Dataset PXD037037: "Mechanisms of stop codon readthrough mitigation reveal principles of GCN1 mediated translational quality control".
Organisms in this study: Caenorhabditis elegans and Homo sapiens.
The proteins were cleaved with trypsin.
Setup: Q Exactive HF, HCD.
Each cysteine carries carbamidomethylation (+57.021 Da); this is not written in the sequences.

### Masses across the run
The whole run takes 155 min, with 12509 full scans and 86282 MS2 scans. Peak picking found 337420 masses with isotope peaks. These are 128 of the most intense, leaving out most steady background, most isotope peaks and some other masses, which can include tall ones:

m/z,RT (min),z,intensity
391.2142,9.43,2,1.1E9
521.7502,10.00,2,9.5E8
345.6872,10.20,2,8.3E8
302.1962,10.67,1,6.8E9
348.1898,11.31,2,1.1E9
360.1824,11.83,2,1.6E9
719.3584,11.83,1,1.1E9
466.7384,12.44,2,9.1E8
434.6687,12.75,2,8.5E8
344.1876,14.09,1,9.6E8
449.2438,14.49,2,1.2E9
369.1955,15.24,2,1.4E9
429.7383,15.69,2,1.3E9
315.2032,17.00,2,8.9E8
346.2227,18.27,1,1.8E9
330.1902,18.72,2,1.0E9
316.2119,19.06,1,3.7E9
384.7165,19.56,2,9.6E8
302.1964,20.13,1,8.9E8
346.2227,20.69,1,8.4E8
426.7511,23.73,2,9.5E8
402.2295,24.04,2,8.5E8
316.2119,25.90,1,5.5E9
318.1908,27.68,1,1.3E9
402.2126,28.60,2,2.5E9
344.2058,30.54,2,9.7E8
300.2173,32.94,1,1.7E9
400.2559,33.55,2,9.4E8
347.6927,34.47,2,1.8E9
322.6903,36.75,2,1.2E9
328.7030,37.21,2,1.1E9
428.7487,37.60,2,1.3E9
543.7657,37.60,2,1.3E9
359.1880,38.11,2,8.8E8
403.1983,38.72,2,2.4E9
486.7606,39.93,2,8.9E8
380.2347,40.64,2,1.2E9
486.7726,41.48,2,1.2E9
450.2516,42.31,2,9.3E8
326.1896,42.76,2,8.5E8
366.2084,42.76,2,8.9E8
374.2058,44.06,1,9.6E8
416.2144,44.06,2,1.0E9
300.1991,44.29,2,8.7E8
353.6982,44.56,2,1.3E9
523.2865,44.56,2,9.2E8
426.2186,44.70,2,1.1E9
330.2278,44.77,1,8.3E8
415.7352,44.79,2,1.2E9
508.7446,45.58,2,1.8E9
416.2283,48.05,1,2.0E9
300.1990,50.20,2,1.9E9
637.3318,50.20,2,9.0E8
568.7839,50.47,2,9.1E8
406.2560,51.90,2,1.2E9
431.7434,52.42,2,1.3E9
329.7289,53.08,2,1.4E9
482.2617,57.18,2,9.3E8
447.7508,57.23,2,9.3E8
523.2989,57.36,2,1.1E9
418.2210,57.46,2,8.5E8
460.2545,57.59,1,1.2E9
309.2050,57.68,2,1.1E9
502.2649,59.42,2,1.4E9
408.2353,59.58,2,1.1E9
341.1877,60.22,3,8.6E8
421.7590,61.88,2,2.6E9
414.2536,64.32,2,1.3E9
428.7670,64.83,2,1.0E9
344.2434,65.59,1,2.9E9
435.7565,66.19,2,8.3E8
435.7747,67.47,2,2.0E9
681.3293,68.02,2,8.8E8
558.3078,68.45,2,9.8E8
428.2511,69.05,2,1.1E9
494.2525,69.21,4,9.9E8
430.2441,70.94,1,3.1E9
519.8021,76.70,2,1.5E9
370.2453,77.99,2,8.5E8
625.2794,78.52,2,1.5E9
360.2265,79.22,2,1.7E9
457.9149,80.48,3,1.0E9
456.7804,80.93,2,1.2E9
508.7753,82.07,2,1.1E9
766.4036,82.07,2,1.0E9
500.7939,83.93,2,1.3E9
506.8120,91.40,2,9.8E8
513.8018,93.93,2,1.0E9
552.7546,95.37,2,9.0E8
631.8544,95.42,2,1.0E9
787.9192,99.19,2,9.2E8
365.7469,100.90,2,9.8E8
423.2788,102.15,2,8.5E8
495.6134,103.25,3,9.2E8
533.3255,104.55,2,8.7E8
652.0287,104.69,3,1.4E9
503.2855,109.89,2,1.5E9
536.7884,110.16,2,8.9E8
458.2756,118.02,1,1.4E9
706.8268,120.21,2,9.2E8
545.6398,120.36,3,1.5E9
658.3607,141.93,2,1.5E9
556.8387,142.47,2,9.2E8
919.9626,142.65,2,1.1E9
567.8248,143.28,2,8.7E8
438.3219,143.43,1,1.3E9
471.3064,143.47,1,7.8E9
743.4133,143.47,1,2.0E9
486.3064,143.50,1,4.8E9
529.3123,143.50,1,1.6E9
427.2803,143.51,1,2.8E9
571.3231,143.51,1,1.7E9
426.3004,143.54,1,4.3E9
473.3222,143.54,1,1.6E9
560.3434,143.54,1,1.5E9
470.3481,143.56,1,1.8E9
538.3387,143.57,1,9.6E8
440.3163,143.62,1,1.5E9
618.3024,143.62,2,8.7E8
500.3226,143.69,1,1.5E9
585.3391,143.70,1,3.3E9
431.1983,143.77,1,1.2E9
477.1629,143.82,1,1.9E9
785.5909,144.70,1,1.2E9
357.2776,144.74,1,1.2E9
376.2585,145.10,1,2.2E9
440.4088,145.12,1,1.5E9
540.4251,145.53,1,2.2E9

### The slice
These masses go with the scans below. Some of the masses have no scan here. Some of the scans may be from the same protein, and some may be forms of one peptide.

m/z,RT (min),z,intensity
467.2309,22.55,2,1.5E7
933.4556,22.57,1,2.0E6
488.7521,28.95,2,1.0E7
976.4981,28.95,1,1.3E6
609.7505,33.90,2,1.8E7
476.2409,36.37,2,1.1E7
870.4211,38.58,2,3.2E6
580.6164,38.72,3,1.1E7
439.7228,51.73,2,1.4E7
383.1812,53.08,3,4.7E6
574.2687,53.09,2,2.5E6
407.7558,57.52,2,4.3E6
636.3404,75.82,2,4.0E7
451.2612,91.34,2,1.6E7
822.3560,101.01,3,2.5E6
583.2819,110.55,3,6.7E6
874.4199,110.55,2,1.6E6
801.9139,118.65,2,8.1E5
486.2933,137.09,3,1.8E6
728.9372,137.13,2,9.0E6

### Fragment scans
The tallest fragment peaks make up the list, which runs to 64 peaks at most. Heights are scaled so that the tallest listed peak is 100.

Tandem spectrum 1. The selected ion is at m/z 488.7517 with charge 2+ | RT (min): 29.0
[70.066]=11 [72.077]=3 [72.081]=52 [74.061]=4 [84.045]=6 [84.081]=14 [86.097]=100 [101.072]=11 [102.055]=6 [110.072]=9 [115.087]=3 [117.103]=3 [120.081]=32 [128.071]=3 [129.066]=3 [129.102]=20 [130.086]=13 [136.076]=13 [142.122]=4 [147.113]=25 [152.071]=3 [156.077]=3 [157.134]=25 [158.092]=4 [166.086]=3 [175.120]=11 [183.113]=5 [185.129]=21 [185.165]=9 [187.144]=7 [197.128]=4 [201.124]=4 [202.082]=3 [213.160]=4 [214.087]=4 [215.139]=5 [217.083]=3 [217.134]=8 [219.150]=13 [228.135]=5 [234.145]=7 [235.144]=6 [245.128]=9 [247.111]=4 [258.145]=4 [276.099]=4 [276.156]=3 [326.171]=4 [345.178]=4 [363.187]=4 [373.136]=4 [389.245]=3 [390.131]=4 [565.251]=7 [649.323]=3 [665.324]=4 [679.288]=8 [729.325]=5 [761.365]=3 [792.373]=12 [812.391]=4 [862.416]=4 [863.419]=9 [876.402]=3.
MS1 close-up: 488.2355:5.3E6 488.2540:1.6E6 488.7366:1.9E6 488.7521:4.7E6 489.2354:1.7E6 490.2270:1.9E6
Fragment matches:
y1 +K	147.113
y2 +S	234.145
y3 +E	363.187
y5 +SD	565.251
y6 +N	679.288
y7 +L	792.373
y8 +A	863.419
b2 +IA	185.129
y1-H2O	129.102
y1-NH3	130.086
y3-H2O	345.178
a2	157.134
immonium E-H2O	84.045
immonium K-NH3	84.081
immonium L/I	86.097
immonium E	102.055
Matches: {"IALNSDESK": "99%"}
From: 1,4-alpha-glucan branching enzyme (CELE_T04A8.7, Q22137)

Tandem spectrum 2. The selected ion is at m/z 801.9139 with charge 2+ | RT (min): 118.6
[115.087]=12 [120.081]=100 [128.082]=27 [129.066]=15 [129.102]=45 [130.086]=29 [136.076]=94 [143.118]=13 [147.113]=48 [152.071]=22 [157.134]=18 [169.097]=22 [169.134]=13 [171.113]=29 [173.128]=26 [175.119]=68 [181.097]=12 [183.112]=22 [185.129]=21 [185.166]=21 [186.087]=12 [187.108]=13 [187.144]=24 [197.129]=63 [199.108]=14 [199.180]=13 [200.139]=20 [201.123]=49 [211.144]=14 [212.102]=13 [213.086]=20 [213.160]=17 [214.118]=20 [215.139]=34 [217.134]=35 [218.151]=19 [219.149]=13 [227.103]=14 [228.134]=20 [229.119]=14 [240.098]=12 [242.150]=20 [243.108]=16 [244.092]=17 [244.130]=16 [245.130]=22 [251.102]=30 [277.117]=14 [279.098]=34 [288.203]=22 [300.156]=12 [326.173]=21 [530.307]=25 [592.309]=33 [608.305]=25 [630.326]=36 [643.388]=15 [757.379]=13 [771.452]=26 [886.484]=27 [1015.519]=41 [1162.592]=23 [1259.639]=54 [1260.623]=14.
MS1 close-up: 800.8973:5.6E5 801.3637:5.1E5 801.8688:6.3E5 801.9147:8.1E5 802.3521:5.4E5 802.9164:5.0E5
Fragment matches:
y1 +R	175.119
y2 +L	288.203
y4 +NQ	530.307
y5 +I	643.388
y6 +Q	771.452
y7 +D	886.484
y8 +E	1015.519
y9 +F	1162.592
y10 +P	1259.639
y10(2+)	630.326
b2 +LT	215.139
b2-H2O	197.129
b3-H2O	326.173
a2	187.144
immonium F	120.081
Matches: {"LTEPFEDQINQLR": "99%"}
From: IBR domain-containing protein (CELE_Y58A7A.4, Q966A5)

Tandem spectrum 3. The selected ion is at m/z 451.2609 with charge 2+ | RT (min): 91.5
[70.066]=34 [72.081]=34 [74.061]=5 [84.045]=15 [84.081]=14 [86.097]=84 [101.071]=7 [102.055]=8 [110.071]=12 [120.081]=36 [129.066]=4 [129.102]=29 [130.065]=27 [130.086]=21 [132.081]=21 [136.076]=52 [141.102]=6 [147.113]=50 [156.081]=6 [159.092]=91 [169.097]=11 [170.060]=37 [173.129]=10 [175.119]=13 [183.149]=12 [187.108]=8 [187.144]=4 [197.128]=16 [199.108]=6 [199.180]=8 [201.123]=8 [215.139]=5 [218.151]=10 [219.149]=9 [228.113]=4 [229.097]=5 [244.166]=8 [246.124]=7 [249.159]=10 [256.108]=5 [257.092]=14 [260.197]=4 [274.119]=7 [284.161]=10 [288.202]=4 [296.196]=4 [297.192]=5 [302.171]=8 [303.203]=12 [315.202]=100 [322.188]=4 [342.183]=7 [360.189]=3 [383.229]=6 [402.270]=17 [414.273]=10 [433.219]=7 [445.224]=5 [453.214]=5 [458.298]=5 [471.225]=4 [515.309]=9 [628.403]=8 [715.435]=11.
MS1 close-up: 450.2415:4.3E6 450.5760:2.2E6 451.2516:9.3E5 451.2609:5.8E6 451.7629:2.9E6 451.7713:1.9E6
Fragment matches:
y1 +K	147.113
y2 +A	218.151
y3 +P	315.202
y4 +V	414.273
y6 +IT	628.403
y7 +S	715.435
b2 +WS	274.119
y1-H2O	129.102
y1-NH3	130.086
y2-NH3	201.123
y3-H2O	297.192
y5-H2O(2+)	249.159
b2-H2O	256.108
a2	246.124
internal PA-CO	141.102
internal PA	169.097
internal IT-CO	187.144
internal VP	197.128
internal IT	215.139
internal SIT-H2O	284.161
internal SIT	302.171
immonium P	70.066
immonium V	72.081
immonium T	74.061
immonium K-NH3	84.081
immonium L/I	86.097
immonium W	159.092
Matches: {"WSITVPAK": "99%"}
From: 1,4-alpha-glucan branching enzyme (CELE_T04A8.7, Q22137)

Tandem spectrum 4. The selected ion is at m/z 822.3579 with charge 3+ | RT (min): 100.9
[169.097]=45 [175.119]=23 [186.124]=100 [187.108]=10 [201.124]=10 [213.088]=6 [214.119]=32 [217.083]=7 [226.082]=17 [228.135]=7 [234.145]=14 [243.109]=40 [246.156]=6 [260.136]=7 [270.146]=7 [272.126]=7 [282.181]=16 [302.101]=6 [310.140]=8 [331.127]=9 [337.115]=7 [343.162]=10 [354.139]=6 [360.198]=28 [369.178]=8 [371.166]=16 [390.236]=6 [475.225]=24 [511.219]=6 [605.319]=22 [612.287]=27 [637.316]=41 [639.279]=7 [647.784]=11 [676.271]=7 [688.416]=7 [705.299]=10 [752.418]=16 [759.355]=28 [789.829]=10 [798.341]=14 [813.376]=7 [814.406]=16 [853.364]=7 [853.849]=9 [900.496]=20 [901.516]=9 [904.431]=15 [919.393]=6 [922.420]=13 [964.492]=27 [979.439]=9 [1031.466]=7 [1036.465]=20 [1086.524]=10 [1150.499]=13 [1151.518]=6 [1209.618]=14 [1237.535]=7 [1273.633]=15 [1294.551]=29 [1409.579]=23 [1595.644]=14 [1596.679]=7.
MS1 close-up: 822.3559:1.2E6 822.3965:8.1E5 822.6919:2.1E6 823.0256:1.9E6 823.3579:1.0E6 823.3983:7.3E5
Fragment matches:
y1 +R	175.119
y2 +A	246.156
y3 +N	360.198
y4 +D	475.225
y5 +H	612.287
y6 +F	759.355
y7 +Y	922.420
y8 +G	979.439
y9 +G	1036.465
y10 +N	1150.499
y11 +S	1237.535
y12 +G	1294.551
y12(2+)	647.784
y13 +D	1409.579
y13(2+)	705.299
y14 +W	1595.644
y14(2+)	798.341
y16(2+) +NQ	919.393
b2 +NV	214.119
b3 +E	343.162
y12-NH3(2+)	639.279
y14-NH3(2+)	789.829
y15-NH3(2+)	853.849
b8-NH3	853.364
a2	186.124
internal LN	228.135
internal NQ	243.109
internal EDG	302.101
Matches: {"NVEDGLNQWDGSNGGYFHDNAR": "99%"}
From: 1,4-alpha-glucan branching enzyme (CELE_T04A8.7, Q22137)

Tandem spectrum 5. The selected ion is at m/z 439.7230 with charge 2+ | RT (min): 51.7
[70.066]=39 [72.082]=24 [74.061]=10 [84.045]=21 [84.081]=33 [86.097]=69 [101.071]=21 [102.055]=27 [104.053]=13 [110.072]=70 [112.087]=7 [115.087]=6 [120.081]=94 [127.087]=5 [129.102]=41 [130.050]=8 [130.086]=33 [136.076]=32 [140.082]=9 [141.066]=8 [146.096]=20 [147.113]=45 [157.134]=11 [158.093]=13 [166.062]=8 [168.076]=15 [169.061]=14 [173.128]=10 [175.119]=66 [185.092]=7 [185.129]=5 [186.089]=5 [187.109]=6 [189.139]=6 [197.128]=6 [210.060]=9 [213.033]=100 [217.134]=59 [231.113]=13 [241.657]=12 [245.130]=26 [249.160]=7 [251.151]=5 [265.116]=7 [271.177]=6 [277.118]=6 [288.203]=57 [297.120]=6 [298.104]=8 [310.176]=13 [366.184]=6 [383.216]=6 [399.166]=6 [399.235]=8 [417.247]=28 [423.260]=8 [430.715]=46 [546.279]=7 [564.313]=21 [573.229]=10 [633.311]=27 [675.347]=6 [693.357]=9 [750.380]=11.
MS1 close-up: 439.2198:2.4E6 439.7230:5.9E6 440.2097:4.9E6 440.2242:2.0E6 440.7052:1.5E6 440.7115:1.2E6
Fragment matches:
y1 +R	175.119
y2 +I	288.203
y3 +E	417.247
y4 +F	564.313
y5 +E	693.357
y6 +G	750.380
b2 +QG	186.089
y2-NH3	271.177
y3-H2O	399.235
y5-H2O	675.347
b2-H2O	168.076
b2-NH3	169.061
b3-H2O	297.120
b3-NH3	298.104
b5-H2O	573.229
a1	101.071
a2	158.093
parent-H2O(2+)	430.715
immonium E-H2O	84.045
immonium L/I	86.097
immonium E	102.055
immonium R-NH3	112.087
immonium F	120.081
Matches: {"QGEFEIR": "99%"}
From: IBR domain-containing protein (CELE_Y58A7A.4, Q966A5)

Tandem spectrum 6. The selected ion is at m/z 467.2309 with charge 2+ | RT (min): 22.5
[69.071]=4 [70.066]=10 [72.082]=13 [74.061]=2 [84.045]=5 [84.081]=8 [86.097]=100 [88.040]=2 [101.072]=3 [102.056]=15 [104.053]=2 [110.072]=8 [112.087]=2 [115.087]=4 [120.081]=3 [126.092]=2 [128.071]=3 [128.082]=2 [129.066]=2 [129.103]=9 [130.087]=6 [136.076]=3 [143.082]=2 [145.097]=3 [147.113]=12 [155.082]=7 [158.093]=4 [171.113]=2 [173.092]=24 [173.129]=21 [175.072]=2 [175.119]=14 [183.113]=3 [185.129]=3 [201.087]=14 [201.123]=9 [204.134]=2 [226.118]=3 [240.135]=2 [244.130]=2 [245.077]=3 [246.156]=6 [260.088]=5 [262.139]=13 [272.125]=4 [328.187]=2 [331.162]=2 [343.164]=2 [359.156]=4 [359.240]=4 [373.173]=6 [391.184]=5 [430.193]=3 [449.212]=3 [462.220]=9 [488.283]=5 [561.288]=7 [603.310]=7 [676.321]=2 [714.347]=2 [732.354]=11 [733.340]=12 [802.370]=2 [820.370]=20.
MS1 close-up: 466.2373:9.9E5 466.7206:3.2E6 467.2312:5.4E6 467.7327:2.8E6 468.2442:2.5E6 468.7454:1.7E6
Fragment matches:
y1 +K	147.113
y2 +D	262.139
y3 +E	391.184
y4 +A	462.220
y5 +V	561.288
y6 +D	676.321
y7 +G	733.340
y8 +S	820.370
b2 +IS	201.123
b4 +GD	373.173
y1-H2O	129.103
y1-NH3	130.087
y2-H2O	244.130
b2-H2O	183.113
b3-H2O	240.135
a2	173.129
internal VA	171.113
internal AE-CO	173.092
internal AE	201.087
internal ED	245.077
internal SGD	260.088
internal GDV	272.125
internal GDVA	343.164
internal SGDV	359.156
immonium V	72.082
immonium E-H2O	84.045
immonium K-NH3	84.081
immonium L/I	86.097
immonium D	88.040
immonium E	102.056
Matches: {"ISGDVAEDK": "99%"}
From: IBR domain-containing protein (CELE_Y58A7A.4, Q966A5)

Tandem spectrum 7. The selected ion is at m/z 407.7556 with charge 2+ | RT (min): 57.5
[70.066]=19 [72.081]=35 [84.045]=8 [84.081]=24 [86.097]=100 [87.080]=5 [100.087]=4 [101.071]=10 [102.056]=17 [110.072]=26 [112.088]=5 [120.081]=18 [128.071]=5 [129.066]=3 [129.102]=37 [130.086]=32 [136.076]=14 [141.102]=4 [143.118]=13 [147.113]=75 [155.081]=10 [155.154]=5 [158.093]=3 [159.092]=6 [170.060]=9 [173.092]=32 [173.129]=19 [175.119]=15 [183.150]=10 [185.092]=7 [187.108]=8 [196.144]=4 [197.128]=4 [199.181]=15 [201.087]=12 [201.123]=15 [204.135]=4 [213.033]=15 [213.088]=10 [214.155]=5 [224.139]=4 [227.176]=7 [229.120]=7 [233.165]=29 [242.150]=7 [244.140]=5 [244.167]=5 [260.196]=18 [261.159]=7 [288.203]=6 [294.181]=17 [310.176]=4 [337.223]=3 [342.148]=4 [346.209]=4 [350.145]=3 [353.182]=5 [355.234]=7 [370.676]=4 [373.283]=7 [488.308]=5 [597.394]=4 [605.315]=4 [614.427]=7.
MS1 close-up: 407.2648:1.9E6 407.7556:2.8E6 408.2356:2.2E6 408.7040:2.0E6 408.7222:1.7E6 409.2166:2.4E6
Fragment matches:
y1 +K	147.113
y2 +I	260.196
y3 +L	373.283
y5 +QL	614.427
b2 +AE	201.087
y1-H2O	129.102
y1-NH3	130.086
y5-NH3	597.394
a2	173.092
internal QLL	355.234
immonium E-H2O	84.045
immonium K-NH3	84.081
immonium L/I	86.097
immonium Q	101.071
immonium E	102.056
Matches: {"AEQLLIK": "95%"}
From: IBR domain-containing protein (CELE_Y58A7A.4, Q966A5)

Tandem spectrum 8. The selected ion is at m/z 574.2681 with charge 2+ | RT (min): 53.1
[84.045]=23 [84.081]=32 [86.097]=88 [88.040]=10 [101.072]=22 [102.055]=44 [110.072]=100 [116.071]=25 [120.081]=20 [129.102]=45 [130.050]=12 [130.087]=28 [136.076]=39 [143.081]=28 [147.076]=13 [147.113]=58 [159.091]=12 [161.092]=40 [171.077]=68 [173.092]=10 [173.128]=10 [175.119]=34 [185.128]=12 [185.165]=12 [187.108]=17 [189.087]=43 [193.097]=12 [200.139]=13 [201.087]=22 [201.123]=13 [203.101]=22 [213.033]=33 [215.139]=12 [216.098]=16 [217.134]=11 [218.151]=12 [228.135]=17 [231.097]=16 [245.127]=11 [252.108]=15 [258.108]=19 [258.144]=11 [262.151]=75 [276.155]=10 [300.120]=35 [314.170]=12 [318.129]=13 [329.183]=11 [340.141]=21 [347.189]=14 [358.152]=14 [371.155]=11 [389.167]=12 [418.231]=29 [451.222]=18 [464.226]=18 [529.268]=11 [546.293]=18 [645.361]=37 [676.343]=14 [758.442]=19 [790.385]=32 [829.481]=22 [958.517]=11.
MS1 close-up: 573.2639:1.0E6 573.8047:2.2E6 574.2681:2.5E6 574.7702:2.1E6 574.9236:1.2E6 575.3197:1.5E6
Fragment matches:
y1 +R	175.119
y2 +S	262.151
y5 +LWD	676.343
y6 +N	790.385
y7(2+) +H	464.226
b3 +GYH	358.152
y2-NH3	245.127
b3-H2O	340.141
a2	193.097
immonium L/I	86.097
immonium D	88.040
immonium H	110.072
immonium Y	136.076
immonium W	159.091
Matches: {"GYHNLWDSR": "99%"}
From: 1,4-alpha-glucan branching enzyme (CELE_T04A8.7, Q22137)

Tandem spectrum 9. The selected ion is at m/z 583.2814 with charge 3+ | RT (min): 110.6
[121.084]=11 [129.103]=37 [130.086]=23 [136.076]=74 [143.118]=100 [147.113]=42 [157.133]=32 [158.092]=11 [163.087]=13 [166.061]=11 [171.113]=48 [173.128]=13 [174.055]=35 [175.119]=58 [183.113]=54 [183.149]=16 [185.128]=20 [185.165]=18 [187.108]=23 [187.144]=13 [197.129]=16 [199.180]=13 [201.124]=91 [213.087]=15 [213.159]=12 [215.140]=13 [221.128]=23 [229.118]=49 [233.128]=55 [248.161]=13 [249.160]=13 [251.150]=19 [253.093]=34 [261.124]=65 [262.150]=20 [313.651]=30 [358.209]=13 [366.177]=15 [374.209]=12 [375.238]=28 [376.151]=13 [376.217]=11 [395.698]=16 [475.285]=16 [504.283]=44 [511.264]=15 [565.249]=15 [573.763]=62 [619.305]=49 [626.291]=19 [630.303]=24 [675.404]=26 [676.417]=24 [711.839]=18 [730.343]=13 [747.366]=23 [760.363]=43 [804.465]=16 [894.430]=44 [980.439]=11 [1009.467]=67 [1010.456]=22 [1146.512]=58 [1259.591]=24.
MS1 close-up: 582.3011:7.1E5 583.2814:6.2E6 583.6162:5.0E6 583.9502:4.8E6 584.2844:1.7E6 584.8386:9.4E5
Fragment matches:
y1 +R	175.119
y2 +S	262.150
y3 +I	375.238
y4 +E	504.283
y5 +D	619.305
y6 +Q	747.366
y7 +F	894.430
y8 +D	1009.467
y9 +H	1146.512
y9(2+)	573.763
y10 +L	1259.591
y10(2+)	630.303
y11(2+) +Y	711.839
y12(2+) +P	760.363
b2 +ID	229.118
y1-NH3	158.092
y3-NH3	358.209
y6-NH3	730.343
y9-NH3(2+)	565.249
a2	201.124
internal DP	213.087
internal PY-CO	233.128
internal LH	251.150
internal HD	253.093
internal PY	261.124
internal LHD	366.177
internal PYL	374.209
internal DPY	376.151
internal PYLH	511.264
internal PYLHD	626.291
immonium Y	136.076
Matches: {"IDPYLHDFQDEISR": "99%"}
From: 1,4-alpha-glucan branching enzyme (CELE_T04A8.7, Q22137)

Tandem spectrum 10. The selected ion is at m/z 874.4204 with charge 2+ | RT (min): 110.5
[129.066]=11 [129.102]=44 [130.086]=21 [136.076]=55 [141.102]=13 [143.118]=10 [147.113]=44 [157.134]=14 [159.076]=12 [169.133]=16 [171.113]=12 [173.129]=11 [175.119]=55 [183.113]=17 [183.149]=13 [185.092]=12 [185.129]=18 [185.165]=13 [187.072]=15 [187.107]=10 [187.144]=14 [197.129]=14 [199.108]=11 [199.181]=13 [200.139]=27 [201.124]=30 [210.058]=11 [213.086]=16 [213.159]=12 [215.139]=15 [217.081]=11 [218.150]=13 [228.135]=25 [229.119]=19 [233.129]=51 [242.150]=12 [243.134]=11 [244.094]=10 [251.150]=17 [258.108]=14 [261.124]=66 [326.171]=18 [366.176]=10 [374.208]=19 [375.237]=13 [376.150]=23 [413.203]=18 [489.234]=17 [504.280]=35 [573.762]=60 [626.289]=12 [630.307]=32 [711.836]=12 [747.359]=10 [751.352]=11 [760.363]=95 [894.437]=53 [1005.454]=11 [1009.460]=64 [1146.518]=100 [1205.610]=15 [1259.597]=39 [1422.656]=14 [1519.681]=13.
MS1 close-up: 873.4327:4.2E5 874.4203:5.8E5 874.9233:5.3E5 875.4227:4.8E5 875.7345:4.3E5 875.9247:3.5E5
Same neutral mass as scan 9, in a different charge state and at about the same time. The peaks in common include that scan's y7, y8, y9, y9(2+), y10, y10(2+), y11(2+) and y12(2+).
Fragment matches:
y1 +R	175.119
y3 +IS	375.237
y4 +E	504.280
y6 +QD	747.359
y7 +F	894.437
y8 +D	1009.460
y9 +H	1146.518
y9(2+)	573.762
y10 +L	1259.597
y10(2+)	630.307
y11 +Y	1422.656
y11(2+)	711.836
y12(2+) +P	760.363
b2 +ID	229.119
b3 +P	326.171
b4 +Y	489.234
y12-H2O(2+)	751.352
a2	201.124
internal DP-CO	185.092
internal DP	213.086
internal EI-CO	215.139
internal PY-CO	233.129
internal EI	243.134
internal QD	244.094
internal LH	251.150
internal PY	261.124
internal LHD	366.176
internal PYL	374.208
internal DPY	376.150
internal PYLHD	626.289
immonium Y	136.076
Matches: {"IDPYLHDFQDEISR": "99%"}
From: 1,4-alpha-glucan branching enzyme (CELE_T04A8.7, Q22137)

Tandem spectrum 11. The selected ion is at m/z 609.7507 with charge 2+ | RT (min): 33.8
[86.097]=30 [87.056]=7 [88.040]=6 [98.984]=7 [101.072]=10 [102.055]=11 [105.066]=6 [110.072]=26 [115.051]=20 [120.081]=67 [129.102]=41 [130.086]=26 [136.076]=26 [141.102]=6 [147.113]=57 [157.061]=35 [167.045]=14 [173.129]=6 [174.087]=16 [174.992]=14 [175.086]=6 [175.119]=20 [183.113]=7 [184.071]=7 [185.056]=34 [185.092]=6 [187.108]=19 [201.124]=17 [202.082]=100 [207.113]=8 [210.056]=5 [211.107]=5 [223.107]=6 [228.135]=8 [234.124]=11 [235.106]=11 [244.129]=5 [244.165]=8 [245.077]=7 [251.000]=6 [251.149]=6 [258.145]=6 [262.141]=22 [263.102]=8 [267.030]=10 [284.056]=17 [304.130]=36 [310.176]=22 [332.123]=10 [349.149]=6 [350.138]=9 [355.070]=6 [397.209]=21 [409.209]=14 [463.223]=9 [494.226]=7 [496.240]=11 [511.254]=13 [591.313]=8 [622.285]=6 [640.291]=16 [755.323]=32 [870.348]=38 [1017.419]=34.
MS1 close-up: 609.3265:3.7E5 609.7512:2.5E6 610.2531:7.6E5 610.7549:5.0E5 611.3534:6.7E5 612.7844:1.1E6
Fragment matches:
y1 +K	147.113
y2 +Y	310.176
y3 +S	397.209
y4 +N	511.254
y5 +E	640.291
y6 +D	755.323
y7 +D	870.348
y8 +F	1017.419
b2 +SN	202.082
b3 +F	349.149
y1-H2O	129.102
y1-NH3	130.086
y4-NH3	494.226
y5-H2O	622.285
b2-H2O	184.071
b2-NH3	185.056
b3-NH3	332.123
a2	174.087
internal FD-CO	235.106
internal DE	245.077
internal FD	263.102
immonium N	87.056
immonium D	88.040
immonium E	102.055
immonium F	120.081
immonium Y	136.076
Matches: {"SNFDDENSYK": "99%"}
From: C-type LECtin (clec-63, O45444)

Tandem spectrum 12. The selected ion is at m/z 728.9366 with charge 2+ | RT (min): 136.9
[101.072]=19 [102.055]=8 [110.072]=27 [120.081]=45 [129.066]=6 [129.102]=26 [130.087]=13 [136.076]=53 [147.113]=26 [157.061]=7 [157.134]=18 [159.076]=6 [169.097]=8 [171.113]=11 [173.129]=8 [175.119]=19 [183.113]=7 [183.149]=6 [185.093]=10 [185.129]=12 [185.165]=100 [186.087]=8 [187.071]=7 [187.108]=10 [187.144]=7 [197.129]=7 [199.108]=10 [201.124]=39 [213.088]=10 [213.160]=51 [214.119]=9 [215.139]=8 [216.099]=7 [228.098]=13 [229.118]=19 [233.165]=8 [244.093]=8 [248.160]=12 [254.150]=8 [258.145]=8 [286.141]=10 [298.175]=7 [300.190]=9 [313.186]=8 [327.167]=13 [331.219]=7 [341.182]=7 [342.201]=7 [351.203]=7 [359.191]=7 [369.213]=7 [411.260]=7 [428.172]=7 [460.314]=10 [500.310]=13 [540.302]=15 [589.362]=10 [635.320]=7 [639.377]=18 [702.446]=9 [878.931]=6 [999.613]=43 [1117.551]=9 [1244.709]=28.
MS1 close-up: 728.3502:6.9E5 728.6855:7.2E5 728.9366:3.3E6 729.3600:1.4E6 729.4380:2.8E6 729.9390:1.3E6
Fragment matches:
y1 +K	147.113
y2 +T	248.160
y4 +VI	460.314
y5 +E	589.362
y6 +L	702.446
y9 +PTV	999.613
y9(2+)	500.310
y12 +SSA	1244.709
b2 +IV	213.160
b3 +S	300.190
y1-H2O	129.102
y1-NH3	130.087
b4-H2O	369.213
a2	185.165
internal PTV	298.175
internal VLE	342.201
internal PTVL	411.260
internal PTVLE	540.302
immonium E	102.055
Matches: {"IVSSAPTVLEVITK": "99%"}
From: IBR domain-containing protein (CELE_Y58A7A.4, Q966A5)

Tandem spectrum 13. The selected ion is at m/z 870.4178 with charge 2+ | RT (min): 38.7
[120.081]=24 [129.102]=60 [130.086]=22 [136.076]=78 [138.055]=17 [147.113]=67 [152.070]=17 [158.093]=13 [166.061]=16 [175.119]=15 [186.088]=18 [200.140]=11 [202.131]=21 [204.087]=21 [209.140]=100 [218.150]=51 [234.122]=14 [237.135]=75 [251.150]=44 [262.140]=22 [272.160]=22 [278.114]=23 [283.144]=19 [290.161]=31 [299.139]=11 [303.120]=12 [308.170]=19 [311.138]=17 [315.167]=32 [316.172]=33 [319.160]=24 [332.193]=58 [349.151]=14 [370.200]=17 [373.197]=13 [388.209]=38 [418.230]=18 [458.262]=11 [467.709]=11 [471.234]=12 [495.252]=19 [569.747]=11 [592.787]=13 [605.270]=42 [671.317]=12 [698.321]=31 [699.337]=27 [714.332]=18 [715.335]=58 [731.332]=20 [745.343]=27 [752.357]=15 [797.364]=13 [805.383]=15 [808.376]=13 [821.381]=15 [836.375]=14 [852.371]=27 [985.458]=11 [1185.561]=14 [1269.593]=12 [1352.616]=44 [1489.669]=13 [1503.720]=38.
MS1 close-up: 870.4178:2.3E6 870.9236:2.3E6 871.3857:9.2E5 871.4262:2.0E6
Fragment matches:
y1 +K	147.113
y2 +D	262.140
y3 +G	319.160
y4 +V	418.230
y12	1269.593
y14 +AY	1503.720
y14(2+)	752.357
b2 +HV	237.135
b3 +A	308.170
b4 +Y	471.234
b6 +AE	671.317
b10(2+)	569.747
b11(2+) +A	605.270
b15(2+)	797.364
y1-H2O	129.102
y1-NH3	130.086
b3-H2O	290.161
b14-NH3(2+)	731.332
a2	209.140
immonium Y	136.076
Matches: {"HVAYAESHDQALVGDK": "90%"}
From: 1,4-alpha-glucan branching enzyme (CELE_T04A8.7, Q22137)

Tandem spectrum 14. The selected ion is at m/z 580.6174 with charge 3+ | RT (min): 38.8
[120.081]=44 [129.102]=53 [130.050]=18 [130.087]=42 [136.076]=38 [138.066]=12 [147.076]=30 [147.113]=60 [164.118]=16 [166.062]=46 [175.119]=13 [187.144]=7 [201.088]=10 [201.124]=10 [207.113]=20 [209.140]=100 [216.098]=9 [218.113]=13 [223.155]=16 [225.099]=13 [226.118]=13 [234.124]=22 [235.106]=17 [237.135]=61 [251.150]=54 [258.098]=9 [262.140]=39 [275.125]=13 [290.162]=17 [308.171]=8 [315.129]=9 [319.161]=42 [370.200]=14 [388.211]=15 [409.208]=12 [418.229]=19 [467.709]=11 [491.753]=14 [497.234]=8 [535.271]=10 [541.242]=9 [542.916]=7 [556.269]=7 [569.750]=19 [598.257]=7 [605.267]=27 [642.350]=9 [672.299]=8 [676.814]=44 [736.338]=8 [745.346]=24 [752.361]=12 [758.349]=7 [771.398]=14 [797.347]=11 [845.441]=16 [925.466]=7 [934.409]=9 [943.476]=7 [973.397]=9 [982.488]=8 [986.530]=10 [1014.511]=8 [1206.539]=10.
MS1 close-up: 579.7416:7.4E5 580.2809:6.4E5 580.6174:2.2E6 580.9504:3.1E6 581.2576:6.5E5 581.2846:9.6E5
Same neutral mass as scan 13, at another charge and at about the same time. The peaks in common include scan 13's b3, b10(2+), b11(2+), y1, y2, y3, y4 and y14(2+).
Fragment matches:
y1 +K	147.113
y2 +D	262.140
y3 +G	319.161
y4 +V	418.229
y8	845.441
y9 +H	982.488
y9(2+)	491.753
y10(2+) +S	535.271
y14(2+)	752.361
b2 +HV	237.135
b3 +A	308.171
b7	758.349
b10(2+) +HDQ	569.750
b11(2+) +A	605.267
y1-H2O	129.102
y1-NH3	130.087
b3-H2O	290.162
a2	209.140
internal AE	201.088
internal AY-CO	207.113
internal SH	225.099
internal AY	235.106
internal DQA	315.129
immonium Y	136.076
Matches: {"HVAYAESHDQALVGDK": "99%"}
From: 1,4-alpha-glucan branching enzyme (CELE_T04A8.7, Q22137)

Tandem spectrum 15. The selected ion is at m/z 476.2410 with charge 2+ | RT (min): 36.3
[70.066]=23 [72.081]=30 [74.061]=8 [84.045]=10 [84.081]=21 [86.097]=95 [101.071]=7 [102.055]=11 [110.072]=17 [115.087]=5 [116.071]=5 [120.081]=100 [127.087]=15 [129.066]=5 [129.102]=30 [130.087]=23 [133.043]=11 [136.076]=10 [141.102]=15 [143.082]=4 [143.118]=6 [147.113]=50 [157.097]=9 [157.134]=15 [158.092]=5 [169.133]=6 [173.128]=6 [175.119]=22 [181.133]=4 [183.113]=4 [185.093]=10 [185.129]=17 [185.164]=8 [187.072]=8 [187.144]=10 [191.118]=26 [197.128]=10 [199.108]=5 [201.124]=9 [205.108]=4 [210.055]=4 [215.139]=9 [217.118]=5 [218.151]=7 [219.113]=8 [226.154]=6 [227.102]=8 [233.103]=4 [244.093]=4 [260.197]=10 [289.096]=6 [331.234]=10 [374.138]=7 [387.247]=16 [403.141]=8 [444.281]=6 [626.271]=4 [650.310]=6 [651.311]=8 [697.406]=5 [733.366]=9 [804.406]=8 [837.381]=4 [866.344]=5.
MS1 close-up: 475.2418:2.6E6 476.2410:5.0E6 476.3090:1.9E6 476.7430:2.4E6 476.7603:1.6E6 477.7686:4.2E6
Fragment matches:
y1 +K	147.113
y2 +A	218.151
y3 +L	331.234
y6 +CQN	733.366
y7 +A	804.406
b2 +FA	219.113
y1-H2O	129.102
y1-NH3	130.087
y2-NH3	201.124
a2	191.118
internal LA-CO	157.134
internal LA	185.129
internal CQ	289.096
internal CQN	403.141
immonium Q-NH3	84.045
immonium K-NH3	84.081
immonium L/I	86.097
immonium Q	101.071
immonium F	120.081
immonium C(cam)	133.043
Matches: {"FACQNLAK": "99%"}
From: C-type LECtin (clec-63, O45444)

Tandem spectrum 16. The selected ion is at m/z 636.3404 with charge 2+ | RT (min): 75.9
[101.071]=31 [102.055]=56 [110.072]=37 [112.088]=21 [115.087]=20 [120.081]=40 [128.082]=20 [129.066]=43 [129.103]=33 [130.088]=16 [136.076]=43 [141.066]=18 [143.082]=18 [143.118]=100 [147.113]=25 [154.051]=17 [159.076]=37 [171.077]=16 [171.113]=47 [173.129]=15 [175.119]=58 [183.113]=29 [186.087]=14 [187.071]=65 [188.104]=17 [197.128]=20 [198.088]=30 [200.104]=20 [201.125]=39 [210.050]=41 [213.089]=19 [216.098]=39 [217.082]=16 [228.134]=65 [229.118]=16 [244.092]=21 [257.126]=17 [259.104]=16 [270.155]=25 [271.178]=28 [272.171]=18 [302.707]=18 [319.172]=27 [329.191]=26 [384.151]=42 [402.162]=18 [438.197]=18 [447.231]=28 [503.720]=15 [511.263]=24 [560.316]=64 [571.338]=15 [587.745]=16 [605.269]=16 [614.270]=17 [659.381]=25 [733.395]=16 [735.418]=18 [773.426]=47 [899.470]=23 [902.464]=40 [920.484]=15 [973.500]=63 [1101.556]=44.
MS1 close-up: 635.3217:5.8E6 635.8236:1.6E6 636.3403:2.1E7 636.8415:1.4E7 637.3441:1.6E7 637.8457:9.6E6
Fragment matches:
y1 +R	175.119
y3 +SG	319.172
y4 +Q	447.231
y5 +L	560.316
y6 +V	659.381
y7 +N	773.426
y8 +E	902.464
y9 +A	973.500
y11 +GA	1101.556
b2 +GI	171.113
b3 +G	228.134
a2	143.118
internal GAA	200.104
immonium Q	101.071
immonium E	102.055
immonium R-NH3	112.088
Matches: {"GIGAAENVLQSGR": "99%"}
From: C-type LECtin (clec-63, O45444)

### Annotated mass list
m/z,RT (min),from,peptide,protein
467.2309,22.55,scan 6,ISGDVAEDK,IBR domain-containing protein (Q966A5)
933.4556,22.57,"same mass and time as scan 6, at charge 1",ISGDVAEDK,IBR domain-containing protein (Q966A5)
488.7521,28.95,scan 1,IALNSDESK,"1,4-alpha-glucan branching enzyme (Q22137)"
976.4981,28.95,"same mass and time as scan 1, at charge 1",IALNSDESK,"1,4-alpha-glucan branching enzyme (Q22137)"
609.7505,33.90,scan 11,SNFDDENSYK,clec-63
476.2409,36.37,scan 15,FACQNLAK,clec-63
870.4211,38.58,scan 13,HVAYAESHDQALVGDK,"1,4-alpha-glucan branching enzyme (Q22137)"
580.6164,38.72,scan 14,HVAYAESHDQALVGDK,"1,4-alpha-glucan branching enzyme (Q22137)"
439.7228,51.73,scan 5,QGEFEIR,IBR domain-containing protein (Q966A5)
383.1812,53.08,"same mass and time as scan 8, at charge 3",GYHNLWDSR,"1,4-alpha-glucan branching enzyme (Q22137)"
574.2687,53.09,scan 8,GYHNLWDSR,"1,4-alpha-glucan branching enzyme (Q22137)"
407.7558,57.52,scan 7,AEQLLIK,IBR domain-containing protein (Q966A5)
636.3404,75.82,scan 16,GIGAAENVLQSGR,clec-63
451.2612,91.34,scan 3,WSITVPAK,"1,4-alpha-glucan branching enzyme (Q22137)"
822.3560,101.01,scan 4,NVEDGLNQWDGSNGGYFHDNAR,"1,4-alpha-glucan branching enzyme (Q22137)"
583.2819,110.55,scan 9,IDPYLHDFQDEISR,"1,4-alpha-glucan branching enzyme (Q22137)"
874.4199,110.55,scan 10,IDPYLHDFQDEISR,"1,4-alpha-glucan branching enzyme (Q22137)"
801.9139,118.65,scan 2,LTEPFEDQINQLR,IBR domain-containing protein (Q966A5)
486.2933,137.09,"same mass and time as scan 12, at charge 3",IVSSAPTVLEVITK,IBR domain-containing protein (Q966A5)
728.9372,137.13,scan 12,IVSSAPTVLEVITK,IBR domain-containing protein (Q966A5)

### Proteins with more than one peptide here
- Scans 1, 3, 4, 8, 9, 10, 13 and 14: 6 peptides of 1,4-alpha-glucan branching enzyme (CELE_T04A8.7, Q22137). These scans cover residues 15-28, 102-109, 276-306, 454-469 and 629-637 of its 681 residues.
- Scans 2, 5, 6, 7 and 12: 5 peptides of IBR domain-containing protein (CELE_Y58A7A.4, Q966A5). These scans cover residues 167-173, 353-365, 436-458 and 808-814 of its 904 residues.
- Scans 11, 15 and 16: 3 peptides of C-type LECtin (clec-63, O45444). These scans cover residues 151-163, 262-271 and 290-297 of its 411 residues.